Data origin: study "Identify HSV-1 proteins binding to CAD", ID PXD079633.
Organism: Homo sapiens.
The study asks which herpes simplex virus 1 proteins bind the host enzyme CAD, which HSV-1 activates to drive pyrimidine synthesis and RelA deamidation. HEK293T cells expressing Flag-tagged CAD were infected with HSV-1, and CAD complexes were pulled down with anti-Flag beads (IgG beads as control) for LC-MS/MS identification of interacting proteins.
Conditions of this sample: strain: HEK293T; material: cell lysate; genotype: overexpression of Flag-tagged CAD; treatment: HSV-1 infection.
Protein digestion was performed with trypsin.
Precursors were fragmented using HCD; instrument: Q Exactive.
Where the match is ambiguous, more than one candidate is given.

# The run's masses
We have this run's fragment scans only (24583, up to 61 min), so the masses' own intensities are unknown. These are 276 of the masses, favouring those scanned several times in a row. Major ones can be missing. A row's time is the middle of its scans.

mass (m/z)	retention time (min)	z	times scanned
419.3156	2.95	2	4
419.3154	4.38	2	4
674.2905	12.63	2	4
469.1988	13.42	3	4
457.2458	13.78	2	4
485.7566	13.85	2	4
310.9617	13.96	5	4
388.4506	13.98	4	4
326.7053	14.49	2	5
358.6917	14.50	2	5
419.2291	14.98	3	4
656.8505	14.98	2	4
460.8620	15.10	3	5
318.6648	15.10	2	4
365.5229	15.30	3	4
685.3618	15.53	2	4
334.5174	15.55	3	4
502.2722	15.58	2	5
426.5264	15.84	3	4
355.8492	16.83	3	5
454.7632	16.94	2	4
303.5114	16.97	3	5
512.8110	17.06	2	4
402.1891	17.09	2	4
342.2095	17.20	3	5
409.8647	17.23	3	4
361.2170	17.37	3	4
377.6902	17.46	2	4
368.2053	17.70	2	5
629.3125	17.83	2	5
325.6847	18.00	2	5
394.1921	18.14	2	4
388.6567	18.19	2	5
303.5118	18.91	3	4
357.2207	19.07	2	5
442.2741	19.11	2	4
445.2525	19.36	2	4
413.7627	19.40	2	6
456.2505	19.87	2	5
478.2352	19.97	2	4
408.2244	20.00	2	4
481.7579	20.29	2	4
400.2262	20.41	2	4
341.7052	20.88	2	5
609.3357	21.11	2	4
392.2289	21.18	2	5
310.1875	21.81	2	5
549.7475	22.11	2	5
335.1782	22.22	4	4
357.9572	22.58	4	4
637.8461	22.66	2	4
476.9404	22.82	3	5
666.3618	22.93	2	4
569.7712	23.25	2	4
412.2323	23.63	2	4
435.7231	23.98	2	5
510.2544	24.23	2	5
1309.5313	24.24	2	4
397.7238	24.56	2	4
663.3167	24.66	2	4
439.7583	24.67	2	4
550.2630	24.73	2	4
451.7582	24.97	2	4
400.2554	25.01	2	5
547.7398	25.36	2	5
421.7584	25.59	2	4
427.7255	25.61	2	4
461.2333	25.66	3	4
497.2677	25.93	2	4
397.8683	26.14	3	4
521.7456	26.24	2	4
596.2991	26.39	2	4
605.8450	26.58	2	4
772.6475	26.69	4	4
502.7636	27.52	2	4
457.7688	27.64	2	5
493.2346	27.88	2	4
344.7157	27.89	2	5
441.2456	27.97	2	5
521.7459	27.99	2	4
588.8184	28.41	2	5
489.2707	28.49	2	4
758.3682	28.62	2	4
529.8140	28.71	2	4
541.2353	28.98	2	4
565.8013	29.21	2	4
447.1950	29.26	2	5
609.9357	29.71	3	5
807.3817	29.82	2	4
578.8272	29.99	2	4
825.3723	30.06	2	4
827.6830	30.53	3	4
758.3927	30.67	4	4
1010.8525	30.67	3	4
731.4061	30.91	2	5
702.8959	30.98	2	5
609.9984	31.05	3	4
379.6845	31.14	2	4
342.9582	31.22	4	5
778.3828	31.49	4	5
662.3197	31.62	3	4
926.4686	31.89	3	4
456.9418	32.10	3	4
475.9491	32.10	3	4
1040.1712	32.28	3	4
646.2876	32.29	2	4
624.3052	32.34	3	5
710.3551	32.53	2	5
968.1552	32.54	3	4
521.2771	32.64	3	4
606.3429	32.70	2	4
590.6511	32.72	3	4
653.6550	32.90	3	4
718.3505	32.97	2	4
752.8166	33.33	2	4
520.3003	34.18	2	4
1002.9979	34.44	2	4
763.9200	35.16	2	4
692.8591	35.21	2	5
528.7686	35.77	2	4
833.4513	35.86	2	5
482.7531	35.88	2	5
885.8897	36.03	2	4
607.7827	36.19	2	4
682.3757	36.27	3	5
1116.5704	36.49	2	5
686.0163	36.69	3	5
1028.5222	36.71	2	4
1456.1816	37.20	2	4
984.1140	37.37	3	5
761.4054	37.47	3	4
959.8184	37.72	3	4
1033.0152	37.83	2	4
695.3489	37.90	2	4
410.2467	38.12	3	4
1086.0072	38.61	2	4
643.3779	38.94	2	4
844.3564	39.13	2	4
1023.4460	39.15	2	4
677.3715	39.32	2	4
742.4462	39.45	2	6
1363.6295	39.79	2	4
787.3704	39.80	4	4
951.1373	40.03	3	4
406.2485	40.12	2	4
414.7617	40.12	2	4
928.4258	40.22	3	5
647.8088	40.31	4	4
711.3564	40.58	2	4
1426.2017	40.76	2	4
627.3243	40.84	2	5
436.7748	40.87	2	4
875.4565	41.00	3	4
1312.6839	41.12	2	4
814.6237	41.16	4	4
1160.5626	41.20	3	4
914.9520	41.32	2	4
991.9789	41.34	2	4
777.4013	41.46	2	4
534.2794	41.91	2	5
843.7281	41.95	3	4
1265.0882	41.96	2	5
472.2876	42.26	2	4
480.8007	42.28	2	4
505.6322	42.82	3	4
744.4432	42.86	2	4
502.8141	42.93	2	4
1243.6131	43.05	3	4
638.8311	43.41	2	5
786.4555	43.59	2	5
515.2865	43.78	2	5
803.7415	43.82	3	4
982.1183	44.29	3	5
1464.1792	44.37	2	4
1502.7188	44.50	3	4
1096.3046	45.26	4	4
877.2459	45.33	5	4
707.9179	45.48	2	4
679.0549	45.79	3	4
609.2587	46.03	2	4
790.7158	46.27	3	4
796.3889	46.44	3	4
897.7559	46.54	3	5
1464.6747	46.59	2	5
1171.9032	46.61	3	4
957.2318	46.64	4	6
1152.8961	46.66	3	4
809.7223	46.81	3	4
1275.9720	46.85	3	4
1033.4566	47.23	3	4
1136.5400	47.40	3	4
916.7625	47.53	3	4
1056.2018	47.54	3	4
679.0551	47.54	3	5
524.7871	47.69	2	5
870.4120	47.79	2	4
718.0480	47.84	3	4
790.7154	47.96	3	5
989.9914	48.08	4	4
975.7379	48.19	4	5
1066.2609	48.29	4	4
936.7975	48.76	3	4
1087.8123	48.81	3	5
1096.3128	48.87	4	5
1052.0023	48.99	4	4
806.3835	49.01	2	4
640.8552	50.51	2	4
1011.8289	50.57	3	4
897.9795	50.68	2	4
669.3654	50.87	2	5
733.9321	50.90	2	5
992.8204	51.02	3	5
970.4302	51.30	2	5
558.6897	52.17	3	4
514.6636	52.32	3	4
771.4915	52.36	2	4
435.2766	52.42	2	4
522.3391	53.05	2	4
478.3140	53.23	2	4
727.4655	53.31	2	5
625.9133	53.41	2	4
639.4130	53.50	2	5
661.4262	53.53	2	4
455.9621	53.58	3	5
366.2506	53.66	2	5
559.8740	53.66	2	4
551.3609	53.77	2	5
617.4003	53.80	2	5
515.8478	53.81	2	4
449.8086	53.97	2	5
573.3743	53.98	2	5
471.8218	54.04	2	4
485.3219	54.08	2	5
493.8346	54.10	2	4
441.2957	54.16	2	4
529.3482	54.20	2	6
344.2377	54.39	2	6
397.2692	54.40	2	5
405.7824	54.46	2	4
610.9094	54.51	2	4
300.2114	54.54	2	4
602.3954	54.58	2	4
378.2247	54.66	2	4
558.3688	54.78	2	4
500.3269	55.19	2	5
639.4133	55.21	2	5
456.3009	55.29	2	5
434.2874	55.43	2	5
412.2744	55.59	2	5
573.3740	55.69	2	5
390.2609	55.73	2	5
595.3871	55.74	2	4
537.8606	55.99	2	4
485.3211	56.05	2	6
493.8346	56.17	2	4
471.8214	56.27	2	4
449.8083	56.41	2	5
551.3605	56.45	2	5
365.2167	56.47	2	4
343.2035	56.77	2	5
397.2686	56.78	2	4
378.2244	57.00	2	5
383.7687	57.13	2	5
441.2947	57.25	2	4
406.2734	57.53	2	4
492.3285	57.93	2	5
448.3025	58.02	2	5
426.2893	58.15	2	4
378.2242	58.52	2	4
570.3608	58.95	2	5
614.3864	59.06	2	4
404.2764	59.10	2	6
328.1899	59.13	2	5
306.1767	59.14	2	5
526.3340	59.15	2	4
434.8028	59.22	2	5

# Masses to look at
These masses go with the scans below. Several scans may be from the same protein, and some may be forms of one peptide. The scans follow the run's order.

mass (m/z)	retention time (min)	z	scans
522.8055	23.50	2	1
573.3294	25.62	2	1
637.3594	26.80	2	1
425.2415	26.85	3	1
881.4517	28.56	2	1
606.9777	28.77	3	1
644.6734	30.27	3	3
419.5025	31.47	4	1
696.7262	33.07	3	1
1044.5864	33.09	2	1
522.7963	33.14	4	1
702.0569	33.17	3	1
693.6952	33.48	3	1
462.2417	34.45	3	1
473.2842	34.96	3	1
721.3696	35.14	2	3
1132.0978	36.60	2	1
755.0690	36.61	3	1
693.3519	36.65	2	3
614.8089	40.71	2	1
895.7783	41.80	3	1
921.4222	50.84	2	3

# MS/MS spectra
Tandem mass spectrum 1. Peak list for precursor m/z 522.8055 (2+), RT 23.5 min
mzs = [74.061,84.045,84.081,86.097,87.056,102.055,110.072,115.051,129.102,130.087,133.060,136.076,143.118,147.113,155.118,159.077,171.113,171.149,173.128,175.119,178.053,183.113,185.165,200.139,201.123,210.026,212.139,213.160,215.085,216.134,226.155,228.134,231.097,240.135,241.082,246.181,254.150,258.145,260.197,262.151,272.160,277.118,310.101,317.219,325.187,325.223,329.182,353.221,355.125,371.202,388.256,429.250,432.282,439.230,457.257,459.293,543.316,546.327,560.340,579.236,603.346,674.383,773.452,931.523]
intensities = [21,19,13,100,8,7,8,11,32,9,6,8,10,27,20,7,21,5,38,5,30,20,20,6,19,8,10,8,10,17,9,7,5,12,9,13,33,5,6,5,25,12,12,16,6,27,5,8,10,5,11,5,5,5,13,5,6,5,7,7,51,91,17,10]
Peptide matches: {"LGTVAGSAAGLK": "99%"}
Source protein: Multifunctional protein CAD (CAD, P27708)
Peak annotations: immonium T at 74.061 | immonium K-NH3 at 84.081 | immonium L/I at 86.097 | y1-H2O+ at 129.102 | y1-NH3+ at 130.087 | a2+ at 143.118 | y1+ at 147.113 | int. GT at 159.077 | b2+ at 171.113 | int. TV-CO at 173.128 | int. TV-H2O at 183.113 | int. TV at 201.123 | int. VAG at 228.134 | int. GTV-H2O at 240.135 | b3-H2O+ at 254.150 | int. GTV at 258.145 | y2+ at 260.197 | b3+ at 272.160 | y3+ at 317.219 | y8-NH3++ at 329.182 | b4-H2O+ at 353.221 | y4+ at 388.256 | y11-H2O++ at 457.257 | y5+ at 459.293 | y6+ at 546.327 | y7+ at 603.346 | y8+ at 674.383 | y9+ at 773.452 | y11+ at 931.523

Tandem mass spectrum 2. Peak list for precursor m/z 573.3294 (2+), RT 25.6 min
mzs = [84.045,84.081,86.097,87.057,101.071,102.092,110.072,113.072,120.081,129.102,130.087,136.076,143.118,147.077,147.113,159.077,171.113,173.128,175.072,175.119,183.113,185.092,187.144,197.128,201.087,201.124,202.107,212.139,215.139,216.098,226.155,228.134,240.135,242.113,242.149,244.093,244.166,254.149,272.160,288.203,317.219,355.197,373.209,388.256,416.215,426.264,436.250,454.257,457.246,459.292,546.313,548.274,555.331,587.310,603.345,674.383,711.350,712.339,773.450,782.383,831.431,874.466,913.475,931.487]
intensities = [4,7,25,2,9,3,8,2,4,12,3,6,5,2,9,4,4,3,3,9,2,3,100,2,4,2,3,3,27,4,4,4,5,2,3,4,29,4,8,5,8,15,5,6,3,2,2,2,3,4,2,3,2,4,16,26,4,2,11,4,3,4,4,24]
Against scan 1, this peptide measures about 101.05 Da heavier. The peaks in common include scan 1's y1+, y3+, y4+, y5+, y7+, y8+ and y9+. Shifted by that mass: scan 1's b2+ to 272.160 (b3+ here), b3+ to 373.209 (b4+ here).
Peptide matches: {"TLGTVAGSAAGLK": "99%"}
Source protein: Multifunctional protein CAD (CAD, P27708)
Peak annotations: immonium K-NH3 at 84.081 | immonium L/I at 86.097 | y1-H2O+ at 129.102 | y1-NH3+ at 130.087 | int. LG-CO at 143.118 | y1+ at 147.113 | int. GT at 159.077 | int. LG at 171.113 | int. TV-CO at 173.128 | int. TV-H2O at 183.113 | a2+ at 187.144 | b2-H2O+ at 197.128 | int. TV at 201.124 | b2+ at 215.139 | int. AGS at 216.098 | int. VAG at 228.134 | int. AGL at 242.149 | a3+ at 244.166 | b3-H2O+ at 254.149 | b3+ at 272.160 | y3+ at 317.219 | b4-H2O+ at 355.197 | b4+ at 373.209 | y4+ at 388.256 | y5+ at 459.292 | y7+ at 603.345 | y8+ at 674.383 | y9+ at 773.450

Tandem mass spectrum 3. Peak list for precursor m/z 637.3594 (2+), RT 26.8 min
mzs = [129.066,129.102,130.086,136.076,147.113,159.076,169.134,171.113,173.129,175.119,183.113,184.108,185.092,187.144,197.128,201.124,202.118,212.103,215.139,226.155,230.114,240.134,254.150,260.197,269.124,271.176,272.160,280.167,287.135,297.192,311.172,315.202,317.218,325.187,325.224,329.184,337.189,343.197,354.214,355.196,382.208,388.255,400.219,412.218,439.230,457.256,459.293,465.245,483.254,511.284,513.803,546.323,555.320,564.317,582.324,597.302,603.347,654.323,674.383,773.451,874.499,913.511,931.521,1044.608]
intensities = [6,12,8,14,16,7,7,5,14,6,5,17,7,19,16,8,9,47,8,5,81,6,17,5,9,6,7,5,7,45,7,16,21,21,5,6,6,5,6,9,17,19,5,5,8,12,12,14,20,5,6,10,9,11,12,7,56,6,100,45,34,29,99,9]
Compared with scan 2, this peptide measures about 128.06 Da heavier. The peaks in common include scan 2's y1+, y3+, y4+, y5+, y7+, y8+ and y9+. Shifted by that mass: that scan's b2+ to 343.197 (b4+ here), b3+ to 400.219 (b5+ here).
Peptide matches: {"AGTLGTVAGSAAGLK": "99%"}
Source protein: Multifunctional protein CAD (CAD, P27708)
Peak annotations: b2+ at 129.066 | y1-H2O+ at 129.102 | y1-NH3+ at 130.086 | y1+ at 147.113 | int. GT at 159.076 | int. LG at 171.113 | int. TV-CO at 173.129 | int. TV-H2O at 183.113 | int. TL-CO at 187.144 | int. TL-H2O at 197.128 | int. TV at 201.124 | a3+ at 202.118 | b3-H2O+ at 212.103 | int. TL at 215.139 | b3+ at 230.114 | int. GTL-H2O at 254.150 | y2+ at 260.197 | int. GTL at 272.160 | int. AGSA at 287.135 | a4+ at 315.202 | y3+ at 317.218 | b4-H2O+ at 325.187 | y8-NH3++ at 329.184 | b4+ at 343.197 | b5-H2O+ at 382.208 | y4+ at 388.255 | b5+ at 400.219 | y11-H2O++ at 457.256 | y5+ at 459.293 | b6-H2O+ at 483.254 | y12-H2O++ at 513.803 | y6+ at 546.323 | b7-H2O+ at 582.324 | y7+ at 603.347 | y8+ at 674.383 | y9+ at 773.451 | y10+ at 874.499 | y11-H2O+ at 913.511 | y11+ at 931.521 | y12+ at 1044.608

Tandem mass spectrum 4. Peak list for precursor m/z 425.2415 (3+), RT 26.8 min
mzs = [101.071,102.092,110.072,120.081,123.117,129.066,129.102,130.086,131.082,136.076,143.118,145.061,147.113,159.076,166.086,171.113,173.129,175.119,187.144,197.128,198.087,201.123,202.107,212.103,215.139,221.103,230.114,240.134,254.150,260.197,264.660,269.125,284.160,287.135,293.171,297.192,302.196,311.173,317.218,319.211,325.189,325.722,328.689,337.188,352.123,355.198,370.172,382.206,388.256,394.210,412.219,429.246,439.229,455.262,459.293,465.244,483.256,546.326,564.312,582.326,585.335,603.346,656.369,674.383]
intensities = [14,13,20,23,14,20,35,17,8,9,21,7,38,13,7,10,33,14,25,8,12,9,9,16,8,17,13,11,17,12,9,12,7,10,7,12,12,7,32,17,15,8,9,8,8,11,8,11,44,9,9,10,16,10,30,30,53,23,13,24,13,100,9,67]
The same neutral mass as scan 3, at another charge and at about the same time. Shared peaks include that scan's y1+, y2+, y3+, y4+, y5+, y6+, y7+ and y8+.
Peptide matches: {"AGTLGTVAGSAAGLK": "99%"}
Source protein: Multifunctional protein CAD (CAD, P27708)
Peak annotations: a2+ at 101.071 | b2+ at 129.066 | y1-H2O+ at 129.102 | y1-NH3+ at 130.086 | int. GT-CO at 131.082 | int. LG-CO at 143.118 | int. GS at 145.061 | y1+ at 147.113 | int. GT at 159.076 | int. LG at 171.113 | int. TV-CO at 173.129 | int. TL-CO at 187.144 | int. TL-H2O at 197.128 | int. TV at 201.123 | b3-H2O+ at 212.103 | int. TL at 215.139 | b3+ at 230.114 | y2+ at 260.197 | y6-H2O++ at 264.660 | int. AGSA at 287.135 | y7-H2O++ at 293.171 | y3+ at 317.218 | b4-H2O+ at 325.189 | y8-H2O++ at 328.689 | b5-H2O+ at 382.206 | y4+ at 388.256 | y5+ at 459.293 | b6-H2O+ at 483.256 | y6+ at 546.326 | b7-H2O+ at 582.326 | y7-H2O+ at 585.335 | y7+ at 603.346 | y8-H2O+ at 656.369 | y8+ at 674.383

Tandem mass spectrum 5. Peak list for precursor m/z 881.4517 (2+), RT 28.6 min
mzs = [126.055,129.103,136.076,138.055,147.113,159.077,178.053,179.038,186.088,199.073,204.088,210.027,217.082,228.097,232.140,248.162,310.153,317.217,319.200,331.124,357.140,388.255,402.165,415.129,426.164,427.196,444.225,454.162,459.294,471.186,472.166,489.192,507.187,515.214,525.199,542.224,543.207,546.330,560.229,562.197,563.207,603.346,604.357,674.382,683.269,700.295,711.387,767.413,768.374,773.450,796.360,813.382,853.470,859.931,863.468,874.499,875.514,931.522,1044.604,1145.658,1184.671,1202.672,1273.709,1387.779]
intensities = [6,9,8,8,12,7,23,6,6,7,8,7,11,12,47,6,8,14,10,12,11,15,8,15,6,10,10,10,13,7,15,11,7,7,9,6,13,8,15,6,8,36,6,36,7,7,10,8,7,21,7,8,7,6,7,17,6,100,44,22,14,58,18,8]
Compared with scan 3, this peptide measures about 488.18 Da heavier. The peaks in common include that scan's y5+, y6+, y7+, y8+, y9+, y10+, y11+ and y12+.
Peptide matches: {"ASSENAGTLGTVAGSAAGLK": "99%"}
Source protein: Multifunctional protein CAD (CAD, P27708)
Peak annotations: y1-H2O+ at 129.103 | y1+ at 147.113 | b2+ at 159.077 | int. NA at 186.088 | int. SE-H2O at 199.073 | int. SE at 217.082 | b3-H2O+ at 228.097 | y3+ at 317.217 | int. SEN at 331.124 | b4-H2O+ at 357.140 | y4+ at 388.255 | y5+ at 459.294 | b5-H2O+ at 471.186 | b5-NH3+ at 472.166 | b5+ at 489.192 | b6-H2O+ at 542.224 | b6-NH3+ at 543.207 | y6+ at 546.330 | b6+ at 560.229 | y7+ at 603.346 | y8+ at 674.382 | b8-H2O+ at 700.295 | y9+ at 773.450 | b9-H2O+ at 813.382 | y10+ at 874.499 | y11+ at 931.522 | y12+ at 1044.604 | y13+ at 1145.658 | y14-H2O+ at 1184.671 | y14+ at 1202.672 | y15+ at 1273.709

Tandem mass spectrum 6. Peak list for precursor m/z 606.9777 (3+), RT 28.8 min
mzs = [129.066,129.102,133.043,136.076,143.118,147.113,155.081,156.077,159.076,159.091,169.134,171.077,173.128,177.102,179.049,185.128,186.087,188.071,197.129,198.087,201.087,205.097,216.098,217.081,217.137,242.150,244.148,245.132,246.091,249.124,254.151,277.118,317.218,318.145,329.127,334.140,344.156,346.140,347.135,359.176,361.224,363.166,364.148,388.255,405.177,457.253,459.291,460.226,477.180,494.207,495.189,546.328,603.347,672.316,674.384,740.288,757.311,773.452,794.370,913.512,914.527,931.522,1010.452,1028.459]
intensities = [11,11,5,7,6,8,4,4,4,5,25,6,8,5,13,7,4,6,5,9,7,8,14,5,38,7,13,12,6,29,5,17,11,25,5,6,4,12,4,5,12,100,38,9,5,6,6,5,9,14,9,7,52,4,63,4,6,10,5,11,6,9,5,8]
Relative to scan 5, the neutral mass is about 57.02 Da heavier. Recurring here: scan 5's y3+, y4+, y5+, y6+, y7+, y8+, y9+ and y11+. Moved by the same mass: that scan's b2+ to 216.098 (b3+ here).
Peptide matches: {"GASSENAGTLGTVAGSAAGLK": "99%"}
Source protein: Multifunctional protein CAD (CAD, P27708)
Peak annotations: b2+ at 129.066 | y1-H2O+ at 129.102 | y1+ at 147.113 | b3-H2O+ at 198.087 | b3+ at 216.098 | int. AGL at 242.150 | y3+ at 317.218 | int. NAGT at 344.156 | y4+ at 388.255 | y5+ at 459.291 | y6+ at 546.328 | y7+ at 603.347 | y8+ at 674.384 | b9-H2O+ at 757.311 | y9+ at 773.452 | y11-H2O+ at 913.512 | y11+ at 931.522 | b12-H2O+ at 1028.459

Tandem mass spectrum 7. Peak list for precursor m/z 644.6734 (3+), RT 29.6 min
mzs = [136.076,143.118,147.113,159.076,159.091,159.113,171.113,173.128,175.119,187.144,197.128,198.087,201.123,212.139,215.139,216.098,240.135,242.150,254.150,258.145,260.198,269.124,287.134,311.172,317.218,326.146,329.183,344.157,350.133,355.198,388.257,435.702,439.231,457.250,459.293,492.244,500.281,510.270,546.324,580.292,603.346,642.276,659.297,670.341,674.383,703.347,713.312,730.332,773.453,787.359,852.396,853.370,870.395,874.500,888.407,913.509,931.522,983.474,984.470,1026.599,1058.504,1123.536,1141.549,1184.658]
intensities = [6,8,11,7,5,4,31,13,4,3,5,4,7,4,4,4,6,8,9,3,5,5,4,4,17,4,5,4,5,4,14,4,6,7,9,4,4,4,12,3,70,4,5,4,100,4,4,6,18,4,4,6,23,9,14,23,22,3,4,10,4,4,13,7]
Against scan 6, this peptide measures about 113.09 Da heavier. The peaks in common include that scan's y3+, y4+, y5+, y6+, y7+, y8+, y9+ and y11+. Shifted by that mass: scan 6's b2+ to 242.150 (b3+ here), b3+ to 329.183 (b4+ here).
Peptide matches: {"LGASSENAGTLGTVAGSAAGLK": "99%"}
Source protein: Multifunctional protein CAD (CAD, P27708)
Peak annotations: a2+ at 143.118 | y1+ at 147.113 | int. AS at 159.076 | y3++ at 159.113 | b2+ at 171.113 | int. TV-CO at 173.128 | int. TL-CO at 187.144 | int. TL-H2O at 197.128 | int. GAS-H2O at 198.087 | int. TV at 201.123 | int. TL at 215.139 | int. GAS at 216.098 | int. GTV-H2O at 240.135 | b3+ at 242.150 | int. GTV at 258.145 | y2+ at 260.198 | int. AGSA at 287.134 | b4-H2O+ at 311.172 | y3+ at 317.218 | b4+ at 329.183 | int. NAGT at 344.157 | y4+ at 388.257 | y5+ at 459.293 | y6+ at 546.324 | y7+ at 603.346 | b7-NH3+ at 642.276 | b7+ at 659.297 | y8+ at 674.383 | b8-NH3+ at 713.312 | b8+ at 730.332 | y9+ at 773.453 | b9+ at 787.359 | b10-H2O+ at 870.395 | y10+ at 874.500 | b10+ at 888.407 | y11-H2O+ at 913.509 | y11+ at 931.522 | b11-H2O+ at 983.474 | b11-NH3+ at 984.470 | y12-H2O+ at 1026.599 | b12+ at 1058.504 | b13-H2O+ at 1141.549 | y14-H2O+ at 1184.658

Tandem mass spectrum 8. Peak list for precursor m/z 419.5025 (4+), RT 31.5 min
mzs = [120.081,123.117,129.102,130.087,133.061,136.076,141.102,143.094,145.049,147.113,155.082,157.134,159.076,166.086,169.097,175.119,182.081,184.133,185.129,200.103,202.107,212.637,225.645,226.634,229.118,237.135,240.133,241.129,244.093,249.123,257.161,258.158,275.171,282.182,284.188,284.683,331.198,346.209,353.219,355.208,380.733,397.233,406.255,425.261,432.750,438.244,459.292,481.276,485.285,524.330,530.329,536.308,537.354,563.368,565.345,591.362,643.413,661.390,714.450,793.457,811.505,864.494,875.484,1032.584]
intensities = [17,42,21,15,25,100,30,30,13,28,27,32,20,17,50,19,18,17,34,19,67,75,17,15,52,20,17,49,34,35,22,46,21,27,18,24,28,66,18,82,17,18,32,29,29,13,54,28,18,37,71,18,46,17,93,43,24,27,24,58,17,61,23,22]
Peptide matches: {"TRPPIIDAPALALAQK": "99%"}
Source protein: Multifunctional protein CAD (CAD, P27708)
Peak annotations: y1-H2O+ at 129.102 | y1-NH3+ at 130.087 | int. AP-CO at 141.102 | y1+ at 147.113 | int. AL-CO at 157.134 | int. AP at 169.097 | int. AL at 185.129 | int. AQ at 200.103 | b4++ at 226.634 | int. ID at 229.118 | int. APA at 240.133 | b2-NH3+ at 241.129 | y2-H2O+ at 257.161 | b2+ at 258.158 | y2+ at 275.171 | int. PAL at 282.182 | y3+ at 346.209 | int. APAL at 353.219 | b3+ at 355.208 | b7++ at 397.233 | y8++ at 406.255 | b8++ at 432.750 | y4+ at 459.292 | b9++ at 481.276 | y5+ at 530.329 | int. PPIID at 536.308 | a5+ at 537.354 | b5+ at 565.345 | y6+ at 643.413 | y7+ at 714.450 | b7+ at 793.457 | y8+ at 811.505 | b8+ at 864.494 | b10+ at 1032.584

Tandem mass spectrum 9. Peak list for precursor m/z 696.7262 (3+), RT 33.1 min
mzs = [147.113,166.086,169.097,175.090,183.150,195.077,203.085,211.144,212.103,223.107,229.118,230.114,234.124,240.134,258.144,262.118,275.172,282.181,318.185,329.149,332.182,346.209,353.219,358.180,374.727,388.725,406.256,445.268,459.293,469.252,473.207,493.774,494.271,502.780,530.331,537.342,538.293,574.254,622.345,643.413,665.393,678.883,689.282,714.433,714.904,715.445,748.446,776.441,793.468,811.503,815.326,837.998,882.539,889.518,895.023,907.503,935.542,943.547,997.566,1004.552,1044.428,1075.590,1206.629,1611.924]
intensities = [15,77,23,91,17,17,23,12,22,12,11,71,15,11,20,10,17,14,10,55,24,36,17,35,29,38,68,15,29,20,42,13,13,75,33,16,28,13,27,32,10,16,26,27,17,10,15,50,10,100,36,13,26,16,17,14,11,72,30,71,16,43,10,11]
Compared with scan 8, the neutral mass is about 413.18 Da heavier. Shared peaks include scan 8's y1+, y2+, y3+, y4+, y5+, y6+, y8+ and y8++. Moved by the same mass: scan 8's b7+ to 1206.629 (b11+ here).
Peptide matches: {"AMPNTRPPIIDAPALALAQK": "99%"}
Source protein: Multifunctional protein CAD (CAD, P27708)
Peak annotations: y1+ at 147.113 | a2+ at 175.090 | b2+ at 203.085 | int. APA at 240.134 | y2-NH3+ at 258.144 | y2+ at 275.172 | int. PAL at 282.181 | y3+ at 346.209 | int. APAL at 353.219 | y8++ at 406.256 | y4+ at 459.293 | int. PNTR at 469.252 | y5+ at 530.331 | int. PALALA at 537.342 | y6+ at 643.413 | y8+ at 811.503 | y16++ at 837.998 | y9+ at 882.539 | y17++ at 895.023 | b18++ at 907.503 | y18++ at 943.547 | y10+ at 997.566 | b11+ at 1206.629

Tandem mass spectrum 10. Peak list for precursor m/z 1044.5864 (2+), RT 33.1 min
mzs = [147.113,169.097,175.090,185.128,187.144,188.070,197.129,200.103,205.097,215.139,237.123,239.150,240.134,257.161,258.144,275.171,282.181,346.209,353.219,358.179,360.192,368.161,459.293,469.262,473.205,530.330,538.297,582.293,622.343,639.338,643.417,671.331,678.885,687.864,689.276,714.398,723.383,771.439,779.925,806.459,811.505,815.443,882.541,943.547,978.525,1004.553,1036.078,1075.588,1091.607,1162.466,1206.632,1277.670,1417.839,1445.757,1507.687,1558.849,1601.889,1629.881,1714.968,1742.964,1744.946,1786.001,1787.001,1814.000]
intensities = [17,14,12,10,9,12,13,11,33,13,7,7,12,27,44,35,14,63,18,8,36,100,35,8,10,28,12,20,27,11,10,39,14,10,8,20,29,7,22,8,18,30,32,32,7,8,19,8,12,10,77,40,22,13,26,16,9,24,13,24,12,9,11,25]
The same neutral mass as scan 9, in a different charge state and at about the same time. The peaks in common include scan 9's y2+, y3+, y4+, y5+, y6+, y8+, y9+ and y18++.
Peptide matches: {"AMPNTRPPIIDAPALALAQK": "99%"}
Source protein: Multifunctional protein CAD (CAD, P27708)
Peak annotations: y1+ at 147.113 | int. AP at 169.097 | a2+ at 175.090 | int. AL at 185.128 | int. AQ at 200.103 | int. APA at 240.134 | y2-H2O+ at 257.161 | y2-NH3+ at 258.144 | y2+ at 275.171 | int. PAL at 282.181 | y3+ at 346.209 | int. APAL at 353.219 | y4+ at 459.293 | y5+ at 530.330 | b12++ at 639.338 | y6+ at 643.417 | b6+ at 671.331 | b13++ at 687.864 | b14++ at 723.383 | b15++ at 779.925 | y8+ at 811.505 | b16++ at 815.443 | y9+ at 882.541 | y18++ at 943.547 | b9+ at 978.525 | precursor-NH3++ at 1036.078 | b10+ at 1091.607 | b11+ at 1206.632 | b12+ at 1277.670 | y14+ at 1417.839 | b14+ at 1445.757 | b15+ at 1558.849 | a16+ at 1601.889 | b16+ at 1629.881 | a17+ at 1714.968 | b17+ at 1742.964 | a18+ at 1786.001 | a18+ isotope at 1787.001 | b18+ at 1814.000

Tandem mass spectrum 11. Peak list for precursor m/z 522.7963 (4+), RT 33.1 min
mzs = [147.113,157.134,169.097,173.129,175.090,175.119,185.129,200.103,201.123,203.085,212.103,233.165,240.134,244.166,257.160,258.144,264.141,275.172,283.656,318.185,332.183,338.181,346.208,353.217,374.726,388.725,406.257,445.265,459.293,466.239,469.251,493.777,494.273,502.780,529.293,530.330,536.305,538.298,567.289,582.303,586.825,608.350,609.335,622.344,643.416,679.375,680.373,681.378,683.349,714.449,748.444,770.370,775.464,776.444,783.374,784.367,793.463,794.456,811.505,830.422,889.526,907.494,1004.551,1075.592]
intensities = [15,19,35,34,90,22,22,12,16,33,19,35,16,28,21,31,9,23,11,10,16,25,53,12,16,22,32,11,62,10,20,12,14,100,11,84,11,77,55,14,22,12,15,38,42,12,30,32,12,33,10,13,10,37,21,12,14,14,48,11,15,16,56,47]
Same neutral mass as scan 9, in a different charge state and at about the same time. Shared peaks include scan 9's y1+, y2+, y3+, y4+, y5+, y6+, y8+ and y8++.
Peptide matches: {"AMPNTRPPIIDAPALALAQK": "90%"}
Source protein: Multifunctional protein CAD (CAD, P27708)
Peak annotations: y1+ at 147.113 | a2+ at 175.090 | b2+ at 203.085 | int. APA at 240.134 | y2-H2O+ at 257.160 | y2-NH3+ at 258.144 | y2+ at 275.172 | y3+ at 346.208 | int. APAL at 353.217 | y8++ at 406.257 | y4+ at 459.293 | int. PNTR at 469.251 | y5+ at 530.330 | int. PPIID at 536.305 | y6+ at 643.416 | y7+ at 714.449 | y8+ at 811.505

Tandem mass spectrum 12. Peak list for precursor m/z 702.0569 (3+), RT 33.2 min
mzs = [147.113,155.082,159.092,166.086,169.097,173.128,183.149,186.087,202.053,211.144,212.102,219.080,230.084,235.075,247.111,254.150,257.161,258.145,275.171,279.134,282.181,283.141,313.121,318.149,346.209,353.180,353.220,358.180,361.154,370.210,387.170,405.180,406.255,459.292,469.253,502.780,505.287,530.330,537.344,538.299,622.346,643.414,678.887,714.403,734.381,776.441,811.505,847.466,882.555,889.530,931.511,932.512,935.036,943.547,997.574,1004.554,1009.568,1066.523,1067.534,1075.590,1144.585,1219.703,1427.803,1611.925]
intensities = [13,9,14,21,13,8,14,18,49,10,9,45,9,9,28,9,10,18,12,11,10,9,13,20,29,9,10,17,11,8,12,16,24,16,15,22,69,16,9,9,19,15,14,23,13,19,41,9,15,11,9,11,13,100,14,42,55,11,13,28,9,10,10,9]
Relative to scan 10, the neutral mass is about 15.99 Da heavier. Shared peaks include that scan's y1+, y2+, y3+, y4+, y5+, y6+, y8+ and y18++.
Peptide matches: {"AM(ox)PNTRPPIIDAPALALAQK": "99%"}
Source protein: Multifunctional protein CAD (CAD, P27708)
Peak annotations: y1+ at 147.113 | b2-CH4SO+ at 155.082 | b2+ at 219.080 | y2-H2O+ at 257.161 | y2-NH3+ at 258.145 | y2+ at 275.171 | int. PAL at 282.181 | y3+ at 346.209 | int. APAL at 353.220 | y8++ at 406.255 | y4+ at 459.292 | int. PNTR at 469.253 | y5+ at 530.330 | int. PALALA at 537.344 | y6+ at 643.414 | y8+ at 811.505 | y18-NH3++ at 935.036 | y18++ at 943.547 | y10+ at 997.574

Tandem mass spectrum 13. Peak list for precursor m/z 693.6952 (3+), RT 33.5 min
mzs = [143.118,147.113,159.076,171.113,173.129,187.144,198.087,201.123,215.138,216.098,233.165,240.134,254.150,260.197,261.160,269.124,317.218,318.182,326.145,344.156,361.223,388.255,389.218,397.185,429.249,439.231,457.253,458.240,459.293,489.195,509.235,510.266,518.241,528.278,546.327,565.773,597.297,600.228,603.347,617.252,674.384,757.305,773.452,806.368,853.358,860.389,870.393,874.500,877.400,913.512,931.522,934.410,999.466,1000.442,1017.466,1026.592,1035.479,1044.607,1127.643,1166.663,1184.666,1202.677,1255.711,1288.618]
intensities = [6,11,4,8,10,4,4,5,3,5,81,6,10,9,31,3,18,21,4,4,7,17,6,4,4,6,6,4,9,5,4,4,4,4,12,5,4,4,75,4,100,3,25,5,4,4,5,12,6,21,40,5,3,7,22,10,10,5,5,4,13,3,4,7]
Relative to scan 7, this peptide measures about 147.07 Da heavier. Recurring here: that scan's y4+, y5+, y6+, y7+, y8+, y9+, y10+ and y11+. Shifted by that mass: scan 7's b2+ to 318.182 (b3+ here), b3+ to 389.218 (b4+ here), b7+ to 806.368 (b8+ here), b8+ to 877.400 (b9+ here), b10+ to 1035.479 (b11+ here).
Peptide matches: {"FLGASSENAGTLGTVAGSAAGLK": "99%"}
Source protein: Multifunctional protein CAD (CAD, P27708)
Peak annotations: int. LG-CO at 143.118 | y1+ at 147.113 | int. AS at 159.076 | int. LG at 171.113 | int. TV-CO at 173.129 | int. TL-CO at 187.144 | int. GAS-H2O at 198.087 | int. TV at 201.123 | int. TL at 215.138 | int. GAS at 216.098 | a2+ at 233.165 | y2+ at 260.197 | b2+ at 261.160 | y3+ at 317.218 | b3+ at 318.182 | int. NAGT at 344.156 | a4+ at 361.223 | y4+ at 388.255 | b4+ at 389.218 | b5-H2O+ at 458.240 | y5+ at 459.293 | y6+ at 546.327 | y7+ at 603.347 | y8+ at 674.384 | y9+ at 773.452 | b8+ at 806.368 | y10+ at 874.500 | b9+ at 877.400 | y11-H2O+ at 913.512 | y11+ at 931.522 | b11-H2O+ at 1017.466 | y12-H2O+ at 1026.592 | b11+ at 1035.479 | y12+ at 1044.607 | y13-H2O+ at 1127.643 | y14-H2O+ at 1184.666 | y14+ at 1202.677 | y15-H2O+ at 1255.711 | b14-H2O+ at 1288.618

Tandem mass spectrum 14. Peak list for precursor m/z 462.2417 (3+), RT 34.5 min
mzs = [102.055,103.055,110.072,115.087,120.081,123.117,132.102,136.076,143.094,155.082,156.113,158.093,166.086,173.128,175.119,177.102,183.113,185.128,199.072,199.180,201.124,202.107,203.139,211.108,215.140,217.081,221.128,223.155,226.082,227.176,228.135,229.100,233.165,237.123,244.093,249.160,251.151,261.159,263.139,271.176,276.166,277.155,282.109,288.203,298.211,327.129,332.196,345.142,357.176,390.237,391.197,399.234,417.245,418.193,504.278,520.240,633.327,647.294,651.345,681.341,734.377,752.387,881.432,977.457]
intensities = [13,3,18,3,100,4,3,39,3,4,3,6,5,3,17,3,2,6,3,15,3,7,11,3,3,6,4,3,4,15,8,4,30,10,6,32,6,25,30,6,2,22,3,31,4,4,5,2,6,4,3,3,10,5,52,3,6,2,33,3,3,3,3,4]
Peptide matches: {"LYLNETFSELR": "99%"}
Source protein: Multifunctional protein CAD (CAD, P27708)
Peak annotations: immonium E at 102.055 | immonium F at 120.081 | immonium Y at 136.076 | y1-NH3+ at 158.093 | y1+ at 175.119 | int. SE-H2O at 199.072 | int. SE at 217.081 | int. NE-H2O at 226.082 | int. LN at 228.135 | int. NE at 244.093 | a2+ at 249.160 | y2-NH3+ at 271.176 | b2+ at 277.155 | y2+ at 288.203 | int. NET-H2O at 327.129 | int. NET at 345.142 | int. LNE at 357.176 | b3+ at 390.237 | int. YLN at 391.197 | y3-H2O+ at 399.234 | y3+ at 417.245 | b4+ at 504.278 | int. YLNE at 520.240 | b5+ at 633.327 | y5+ at 651.345 | b6+ at 734.377 | y6+ at 752.387 | b7+ at 881.432 | y8-H2O+ at 977.457

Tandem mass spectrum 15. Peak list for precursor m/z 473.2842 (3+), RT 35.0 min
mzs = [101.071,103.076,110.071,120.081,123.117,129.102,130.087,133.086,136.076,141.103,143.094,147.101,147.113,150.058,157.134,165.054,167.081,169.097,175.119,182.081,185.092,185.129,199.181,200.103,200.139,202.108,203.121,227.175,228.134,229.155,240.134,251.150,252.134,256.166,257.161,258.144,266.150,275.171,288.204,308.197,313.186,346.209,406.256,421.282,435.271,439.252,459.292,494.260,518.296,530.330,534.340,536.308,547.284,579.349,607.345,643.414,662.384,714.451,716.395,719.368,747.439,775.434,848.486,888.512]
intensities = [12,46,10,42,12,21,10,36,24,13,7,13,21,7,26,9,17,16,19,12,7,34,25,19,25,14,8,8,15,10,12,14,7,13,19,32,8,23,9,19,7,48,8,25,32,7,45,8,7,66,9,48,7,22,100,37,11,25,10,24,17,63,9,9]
Relative to scan 8, this peptide measures about 257.15 Da lighter. Shared peaks include that scan's y1+, y2+, y3+, y4+, y5+, y6+, y7+ and y8++. Moved by the same mass: that scan's b5+ to 308.197 (b3+ here), b7+ to 536.308 (b5+ here), b8+ to 607.345 (b6+ here), b10+ to 775.434 (b8+ here).
Peptide matches: {"PPIIDAPALALAQK": "99%"}
Source protein: Multifunctional protein CAD (CAD, P27708)
Peak annotations: immonium Q at 101.071 | y1-H2O+ at 129.102 | y1-NH3+ at 130.087 | int. AP-CO at 141.103 | y1+ at 147.113 | int. AL-CO at 157.134 | int. AP at 169.097 | int. AL at 185.129 | int. II-CO at 199.181 | int. AQ at 200.103 | int. II at 227.175 | int. APA at 240.134 | int. ALA at 256.166 | y2-H2O+ at 257.161 | y2-NH3+ at 258.144 | y2+ at 275.171 | b3+ at 308.197 | int. LAQ at 313.186 | y3+ at 346.209 | y8++ at 406.256 | b4+ at 421.282 | int. PIID at 439.252 | y4+ at 459.292 | b5-H2O+ at 518.296 | y5+ at 530.330 | b5+ at 536.308 | a6+ at 579.349 | b6+ at 607.345 | y6+ at 643.414 | y7+ at 714.451 | a8+ at 747.439 | b8+ at 775.434 | b9+ at 888.512

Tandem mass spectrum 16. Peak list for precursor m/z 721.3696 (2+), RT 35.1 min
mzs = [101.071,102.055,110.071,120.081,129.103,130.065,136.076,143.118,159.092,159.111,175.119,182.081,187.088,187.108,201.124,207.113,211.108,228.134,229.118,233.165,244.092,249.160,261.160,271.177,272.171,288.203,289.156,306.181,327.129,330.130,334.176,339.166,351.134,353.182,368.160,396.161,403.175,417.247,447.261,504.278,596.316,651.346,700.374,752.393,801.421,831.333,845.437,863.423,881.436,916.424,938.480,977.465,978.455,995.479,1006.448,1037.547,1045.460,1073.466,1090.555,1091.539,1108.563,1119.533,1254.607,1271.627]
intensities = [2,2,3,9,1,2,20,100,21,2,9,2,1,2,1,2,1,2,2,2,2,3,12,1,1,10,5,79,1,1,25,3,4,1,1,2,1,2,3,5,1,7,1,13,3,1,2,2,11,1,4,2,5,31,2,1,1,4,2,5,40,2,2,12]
Compared with scan 14, this peptide measures about 57.02 Da heavier. Recurring here: that scan's y1+, y2+, y3+, y5+ and y6+. Moved by the same mass: scan 14's b2+ to 334.176, b3+ to 447.261.
Peptide matches: {"(cam)-LYLNETFSELR": "75%"}
Source protein: Multifunctional protein CAD (CAD, P27708), if the peptide is right
Peak annotations: immonium E at 102.055 | immonium F at 120.081 | immonium Y at 136.076 | a1+ at 143.118 | y1+ at 175.119 | int. LN at 228.134 | int. NE at 244.092 | y2-NH3+ at 271.177 | y2+ at 288.203 | a2+ at 306.181 | b2+ at 334.176 | y3+ at 417.247 | b3+ at 447.261 | y4+ at 504.278 | y5+ at 651.346 | y6+ at 752.393 | y7-H2O+ at 863.423 | y7+ at 881.436 | y8-H2O+ at 977.465 | y8-NH3+ at 978.455 | y8+ at 995.479 | y9-H2O+ at 1090.555 | y9-NH3+ at 1091.539 | y9+ at 1108.563 | y10-NH3+ at 1254.607 | y10+ at 1271.627

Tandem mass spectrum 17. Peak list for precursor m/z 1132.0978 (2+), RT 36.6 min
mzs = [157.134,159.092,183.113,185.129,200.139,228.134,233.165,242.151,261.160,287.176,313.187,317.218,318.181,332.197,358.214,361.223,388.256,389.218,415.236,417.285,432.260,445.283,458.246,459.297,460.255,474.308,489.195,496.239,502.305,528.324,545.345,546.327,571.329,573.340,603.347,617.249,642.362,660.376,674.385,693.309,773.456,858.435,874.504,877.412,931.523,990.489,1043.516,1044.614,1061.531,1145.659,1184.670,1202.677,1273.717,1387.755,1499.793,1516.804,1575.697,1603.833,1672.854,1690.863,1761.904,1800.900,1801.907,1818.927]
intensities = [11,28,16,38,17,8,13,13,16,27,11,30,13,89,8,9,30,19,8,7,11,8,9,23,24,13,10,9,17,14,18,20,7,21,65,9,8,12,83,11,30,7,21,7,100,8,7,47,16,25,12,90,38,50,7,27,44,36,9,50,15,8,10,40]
Against scan 13, the neutral mass is about 184.12 Da heavier. Shared peaks include scan 13's y6+, y7+, y8+, y9+, y10+, y11+, y12+ and y14+. Shifted by that mass: that scan's b2+ to 445.283 (b4+ here), b3+ to 502.305 (b5+ here), b4+ to 573.340 (b6+ here), b8+ to 990.489 (b10+ here), b9+ to 1061.531 (b11+ here).
Peptide matches: {"ALFLGASSENAGTLGTVAGSAAGLK": "99%"}
Source protein: Multifunctional protein CAD (CAD, P27708)
Peak annotations: a2+ at 157.134 | b2+ at 185.129 | int. VAG at 228.134 | int. LF-CO at 233.165 | int. LGA at 242.151 | int. LF at 261.160 | int. AAGL at 313.187 | y3+ at 317.218 | int. FLG at 318.181 | b3+ at 332.197 | y4+ at 388.256 | int. FLGA at 389.218 | a4+ at 417.285 | b4+ at 445.283 | y5+ at 459.297 | a5+ at 474.308 | b5+ at 502.305 | y6-H2O+ at 528.324 | a6+ at 545.345 | y6+ at 546.327 | b6+ at 573.340 | y7+ at 603.347 | b7-H2O+ at 642.362 | b7+ at 660.376 | y8+ at 674.385 | y9+ at 773.456 | b9-H2O+ at 858.435 | y10+ at 874.504 | y11+ at 931.523 | b10+ at 990.489 | b11-H2O+ at 1043.516 | y12+ at 1044.614 | b11+ at 1061.531 | y13+ at 1145.659 | y14-H2O+ at 1184.670 | y14+ at 1202.677 | y15+ at 1273.717 | y16+ at 1387.755 | y17-NH3+ at 1499.793 | y17+ at 1516.804 | y18+ at 1603.833 | y19-H2O+ at 1672.854 | y19+ at 1690.863 | y20+ at 1761.904 | y21-H2O+ at 1800.900 | y21-NH3+ at 1801.907 | y21+ at 1818.927

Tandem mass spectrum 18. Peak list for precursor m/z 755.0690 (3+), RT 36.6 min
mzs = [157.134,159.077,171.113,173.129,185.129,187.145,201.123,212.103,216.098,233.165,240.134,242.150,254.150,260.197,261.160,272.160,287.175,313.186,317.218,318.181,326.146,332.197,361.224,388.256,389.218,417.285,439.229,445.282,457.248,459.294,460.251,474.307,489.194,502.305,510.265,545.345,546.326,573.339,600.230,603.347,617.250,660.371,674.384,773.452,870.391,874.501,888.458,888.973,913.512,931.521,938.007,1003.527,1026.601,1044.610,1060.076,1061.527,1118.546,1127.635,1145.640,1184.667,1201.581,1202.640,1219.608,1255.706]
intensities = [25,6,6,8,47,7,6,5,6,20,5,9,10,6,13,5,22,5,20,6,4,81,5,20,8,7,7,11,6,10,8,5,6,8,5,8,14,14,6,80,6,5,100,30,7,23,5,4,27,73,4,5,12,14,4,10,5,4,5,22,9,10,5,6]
Same neutral mass as scan 17, at another charge and at about the same time. The peaks in common include that scan's y5+, y6+, y7+, y8+, y9+, y10+, y11+ and y12+.
Peptide matches: {"ALFLGASSENAGTLGTVAGSAAGLK": "99%"}
Source protein: Multifunctional protein CAD (CAD, P27708)
Peak annotations: a2+ at 157.134 | int. AS at 159.077 | int. LG at 171.113 | int. TV-CO at 173.129 | b2+ at 185.129 | int. TV at 201.123 | int. GAS at 216.098 | int. LF-CO at 233.165 | int. LGA at 242.150 | int. GTL-H2O at 254.150 | y2+ at 260.197 | int. LF at 261.160 | int. GTL at 272.160 | int. AAGL at 313.186 | y3+ at 317.218 | int. FLG at 318.181 | b3+ at 332.197 | y4+ at 388.256 | int. FLGA at 389.218 | a4+ at 417.285 | b4+ at 445.282 | y5+ at 459.294 | a5+ at 474.307 | b5+ at 502.305 | a6+ at 545.345 | y6+ at 546.326 | b6+ at 573.339 | y7+ at 603.347 | b7+ at 660.371 | y8+ at 674.384 | y9+ at 773.452 | y10+ at 874.501 | y11-H2O+ at 913.512 | y11+ at 931.521 | y12-H2O+ at 1026.601 | y12+ at 1044.610 | b11+ at 1061.527 | b12+ at 1118.546 | y13-H2O+ at 1127.635 | y14-H2O+ at 1184.667 | b13-H2O+ at 1201.581 | y15-H2O+ at 1255.706

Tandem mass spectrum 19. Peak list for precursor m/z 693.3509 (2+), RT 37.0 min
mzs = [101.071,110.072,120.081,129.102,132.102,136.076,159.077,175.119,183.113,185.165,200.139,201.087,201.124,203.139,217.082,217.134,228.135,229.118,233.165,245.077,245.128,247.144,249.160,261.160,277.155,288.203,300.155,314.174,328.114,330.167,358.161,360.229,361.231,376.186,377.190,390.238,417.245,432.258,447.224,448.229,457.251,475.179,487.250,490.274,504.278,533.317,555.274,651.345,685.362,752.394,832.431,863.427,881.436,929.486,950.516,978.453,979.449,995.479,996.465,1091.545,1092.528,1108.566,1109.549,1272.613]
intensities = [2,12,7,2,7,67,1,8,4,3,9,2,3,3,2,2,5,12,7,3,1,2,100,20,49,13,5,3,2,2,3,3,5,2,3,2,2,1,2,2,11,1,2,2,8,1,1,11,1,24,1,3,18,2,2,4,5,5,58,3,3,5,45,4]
Relative to scan 14, this peptide measures about 0.98 Da heavier. Shared peaks include that scan's b2+, b3+, y1+, y2+, y3+, y5+ and y6+.
Peptide matches: {"LYLN(deam)ETFSELR": "99%"}
Source protein: Multifunctional protein CAD (CAD, P27708)
Peak annotations: immonium F at 120.081 | immonium Y at 136.076 | y1+ at 175.119 | int. LN(deam)-CO at 201.124 | int. SE at 217.082 | int. LN(deam) at 229.118 | int. N(deam)E at 245.077 | a2+ at 249.160 | b2+ at 277.155 | y2+ at 288.203 | int. SEL at 330.167 | int. LN(deam)E at 358.161 | b3+ at 390.238 | y3+ at 417.245 | y4+ at 504.278 | y9++ at 555.274 | y5+ at 651.345 | y6+ at 752.394 | y7-H2O+ at 863.427 | y7+ at 881.436 | y8-H2O+ at 978.453 | y8-H2O+ isotope at 979.449 | y8+ at 996.465 | y9-H2O+ at 1091.545 | y9-NH3+ at 1092.528 | y9+ at 1109.549 | y10+ at 1272.613

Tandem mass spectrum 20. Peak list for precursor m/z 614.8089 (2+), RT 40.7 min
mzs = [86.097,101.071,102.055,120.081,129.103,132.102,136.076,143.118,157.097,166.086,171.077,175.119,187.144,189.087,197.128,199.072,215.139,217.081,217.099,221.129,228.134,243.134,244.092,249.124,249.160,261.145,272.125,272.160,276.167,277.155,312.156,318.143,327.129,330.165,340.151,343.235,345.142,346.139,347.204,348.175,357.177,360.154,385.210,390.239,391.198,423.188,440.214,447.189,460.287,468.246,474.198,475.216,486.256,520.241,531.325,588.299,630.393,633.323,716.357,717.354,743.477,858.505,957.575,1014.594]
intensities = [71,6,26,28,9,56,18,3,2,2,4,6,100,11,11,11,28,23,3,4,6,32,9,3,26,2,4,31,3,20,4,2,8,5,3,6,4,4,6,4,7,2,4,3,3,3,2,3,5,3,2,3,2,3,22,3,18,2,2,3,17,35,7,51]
Relative to scan 14, this peptide measures about 156.10 Da lighter. Recurring here: scan 14's b2+, b3+ and b5+. Shifted by that mass: scan 14's y2+ to 132.102 (y1+ here), y3+ to 261.145 (y2+ here).
Peptide matches: {"LYLNETFSEL": "99%"}
Source protein: Multifunctional protein CAD (CAD, P27708)
Peak annotations: immonium L/I at 86.097 | immonium E at 102.055 | immonium F at 120.081 | y1+ at 132.102 | immonium Y at 136.076 | y2-H2O+ at 243.134 | a2+ at 249.160 | y2+ at 261.145 | b2+ at 277.155 | int. NET-H2O at 327.129 | y3-H2O+ at 330.165 | int. NET at 345.142 | y3+ at 348.175 | int. LNE at 357.177 | b3+ at 390.239 | int. YLN at 391.198 | int. YLNE at 520.241 | b5+ at 633.323 | b6-H2O+ at 716.357

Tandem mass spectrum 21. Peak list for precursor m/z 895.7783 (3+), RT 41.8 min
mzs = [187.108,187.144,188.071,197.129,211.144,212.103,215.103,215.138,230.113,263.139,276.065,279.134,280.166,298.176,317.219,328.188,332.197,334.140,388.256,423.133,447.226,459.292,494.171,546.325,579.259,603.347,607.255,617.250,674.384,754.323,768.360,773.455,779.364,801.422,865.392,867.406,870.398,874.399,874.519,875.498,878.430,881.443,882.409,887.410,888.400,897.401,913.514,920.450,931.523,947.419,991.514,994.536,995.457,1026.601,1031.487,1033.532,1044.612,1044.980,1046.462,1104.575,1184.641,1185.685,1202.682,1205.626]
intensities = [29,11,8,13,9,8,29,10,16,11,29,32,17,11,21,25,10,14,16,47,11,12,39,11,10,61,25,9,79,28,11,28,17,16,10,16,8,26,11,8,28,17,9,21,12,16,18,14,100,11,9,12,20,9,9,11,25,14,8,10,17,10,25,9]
Compared with scan 18, this peptide measures about 422.13 Da heavier. The peaks in common include scan 18's y4+, y5+, y6+, y7+, y8+, y9+, y11+ and y12+. Moved by the same mass: scan 18's b2+ to 607.255 (b5+ here), b3+ to 754.323 (b6+ here), b4+ to 867.406 (b7+ here).
Peptide matches: {"C(cam)DFALFLGASSENAGTLGTVAGSAAGLK": "99%"}
Source protein: Multifunctional protein CAD (CAD, P27708)
Peak annotations: int. TL-CO at 187.144 | int. TL-H2O at 197.129 | int. AGT-H2O at 212.103 | int. TL at 215.138 | int. AGT at 230.113 | b2+ at 276.065 | y3+ at 317.219 | int. FAL at 332.197 | int. DFA at 334.140 | y4+ at 388.256 | b3+ at 423.133 | int. DFAL at 447.226 | y5+ at 459.292 | b4+ at 494.171 | y6+ at 546.325 | a5+ at 579.259 | y7+ at 603.347 | b5+ at 607.255 | y8+ at 674.384 | b6+ at 754.323 | y9+ at 773.455 | b7+ at 867.406 | y11-H2O+ at 913.514 | y11+ at 931.523 | y12-H2O+ at 1026.601 | y12+ at 1044.612 | y14+ at 1202.682 | y26++ at 1205.626

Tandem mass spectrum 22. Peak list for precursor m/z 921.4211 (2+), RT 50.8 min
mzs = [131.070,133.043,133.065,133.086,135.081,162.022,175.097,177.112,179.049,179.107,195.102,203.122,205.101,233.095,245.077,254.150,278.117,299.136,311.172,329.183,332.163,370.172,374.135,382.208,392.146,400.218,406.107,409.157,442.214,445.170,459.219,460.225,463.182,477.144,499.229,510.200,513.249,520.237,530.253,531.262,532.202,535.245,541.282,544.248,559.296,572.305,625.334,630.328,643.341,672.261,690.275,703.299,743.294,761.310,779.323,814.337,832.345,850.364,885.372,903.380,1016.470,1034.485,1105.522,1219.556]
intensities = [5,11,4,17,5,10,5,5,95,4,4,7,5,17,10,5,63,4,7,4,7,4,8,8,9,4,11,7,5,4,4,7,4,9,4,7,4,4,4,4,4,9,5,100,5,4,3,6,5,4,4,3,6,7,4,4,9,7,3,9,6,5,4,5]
Peptide matches: {"EDFASGTAAALAGGITMVC(cam)": "99%"}
Source protein: Multifunctional protein CAD (CAD, P27708)
Peak annotations: immonium C(cam) at 133.043 | y1+ at 179.049 | int. TM-CO at 205.101 | int. TM at 233.095 | b2+ at 245.077 | y2+ at 278.117 | int. GGIT at 329.183 | int. TMV at 332.163 | b3-H2O+ at 374.135 | b3+ at 392.146 | y3+ at 409.157 | b4-H2O+ at 445.170 | b4+ at 463.182 | y4+ at 510.200 | b5-H2O+ at 532.202 | b7-H2O+ at 690.275 | b8-H2O+ at 761.310 | b8+ at 779.323 | b9-H2O+ at 832.345 | b9+ at 850.364 | b10-H2O+ at 903.380 | b11-H2O+ at 1016.470 | b11+ at 1034.485 | b12+ at 1105.522 | b14+ at 1219.556

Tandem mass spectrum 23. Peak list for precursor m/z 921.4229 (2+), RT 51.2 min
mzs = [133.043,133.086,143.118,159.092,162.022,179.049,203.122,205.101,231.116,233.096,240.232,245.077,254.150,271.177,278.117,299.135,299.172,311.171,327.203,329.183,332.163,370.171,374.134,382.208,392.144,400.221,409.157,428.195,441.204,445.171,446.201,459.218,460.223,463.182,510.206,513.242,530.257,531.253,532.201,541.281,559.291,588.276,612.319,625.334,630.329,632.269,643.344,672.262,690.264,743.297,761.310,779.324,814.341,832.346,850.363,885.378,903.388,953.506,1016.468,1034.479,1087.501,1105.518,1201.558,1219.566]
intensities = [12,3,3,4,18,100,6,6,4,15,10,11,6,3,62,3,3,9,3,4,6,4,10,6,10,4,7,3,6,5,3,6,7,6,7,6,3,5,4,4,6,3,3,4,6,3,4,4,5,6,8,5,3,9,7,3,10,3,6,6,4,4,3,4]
The same precursor as scan 22 and at about the same time. The peaks in common include that scan's b9+, b11+, b12+, b14+, y1+, y2+, y3+ and y4+.
Peptide matches: {"EDFASGTAAALAGGITMVC(cam)": "99%"}
Source protein: Multifunctional protein CAD (CAD, P27708)
Peak annotations: immonium C(cam) at 133.043 | y1+ at 179.049 | int. MV-CO at 203.122 | int. TM-CO at 205.101 | int. MV at 231.116 | int. TM at 233.096 | b2+ at 245.077 | y2+ at 278.117 | int. LAGG at 299.172 | int. AAAL at 327.203 | int. GGIT at 329.183 | int. TMV at 332.163 | b3-H2O+ at 374.134 | b3+ at 392.144 | y3+ at 409.157 | b4-H2O+ at 445.171 | b4+ at 463.182 | y4+ at 510.206 | b5-H2O+ at 532.201 | b8-H2O+ at 761.310 | b8+ at 779.324 | b9-H2O+ at 832.346 | b9+ at 850.363 | b10-H2O+ at 903.388 | b11-H2O+ at 1016.468 | b11+ at 1034.479 | b12-H2O+ at 1087.501 | b12+ at 1105.518 | b14-H2O+ at 1201.558 | b14+ at 1219.566

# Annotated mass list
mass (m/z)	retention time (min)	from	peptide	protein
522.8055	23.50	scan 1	LGTVAGSAAGLK	CAD
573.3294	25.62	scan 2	TLGTVAGSAAGLK	CAD
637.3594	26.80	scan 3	AGTLGTVAGSAAGLK	CAD
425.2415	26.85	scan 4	AGTLGTVAGSAAGLK	CAD
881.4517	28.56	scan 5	ASSENAGTLGTVAGSAAGLK	CAD
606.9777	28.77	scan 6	GASSENAGTLGTVAGSAAGLK	CAD
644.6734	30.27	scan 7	LGASSENAGTLGTVAGSAAGLK	CAD
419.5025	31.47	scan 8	TRPPIIDAPALALAQK	CAD
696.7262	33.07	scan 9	AMPNTRPPIIDAPALALAQK	CAD
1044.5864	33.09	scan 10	AMPNTRPPIIDAPALALAQK	CAD
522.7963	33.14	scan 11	AMPNTRPPIIDAPALALAQK	CAD
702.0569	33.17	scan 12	AM(ox)PNTRPPIIDAPALALAQK	CAD
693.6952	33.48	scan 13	FLGASSENAGTLGTVAGSAAGLK	CAD
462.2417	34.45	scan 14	LYLNETFSELR	CAD
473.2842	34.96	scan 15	PPIIDAPALALAQK	CAD
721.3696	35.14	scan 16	(cam)-LYLNETFSELR (uncertain)	CAD, if the peptide is right
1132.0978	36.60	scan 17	ALFLGASSENAGTLGTVAGSAAGLK	CAD
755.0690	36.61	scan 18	ALFLGASSENAGTLGTVAGSAAGLK	CAD
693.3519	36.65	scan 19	LYLN(deam)ETFSELR	CAD
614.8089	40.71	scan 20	LYLNETFSEL	CAD
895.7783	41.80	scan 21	C(cam)DFALFLGASSENAGTLGTVAGSAAGLK	CAD
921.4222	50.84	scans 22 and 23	EDFASGTAAALAGGITMVC(cam)	CAD

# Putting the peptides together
- Scans 1, 2, 3, 4, 5, 6, 7, 8, 9, 10, 11, 12, 13, 14, 15, 17, 18, 19, 20, 21, 22 and 23: 15 peptides of Multifunctional protein CAD (CAD, P27708). These scans cover residues 1483-1521 and 1529-1567 of its 2225 residues. Scan 16 may belong here too.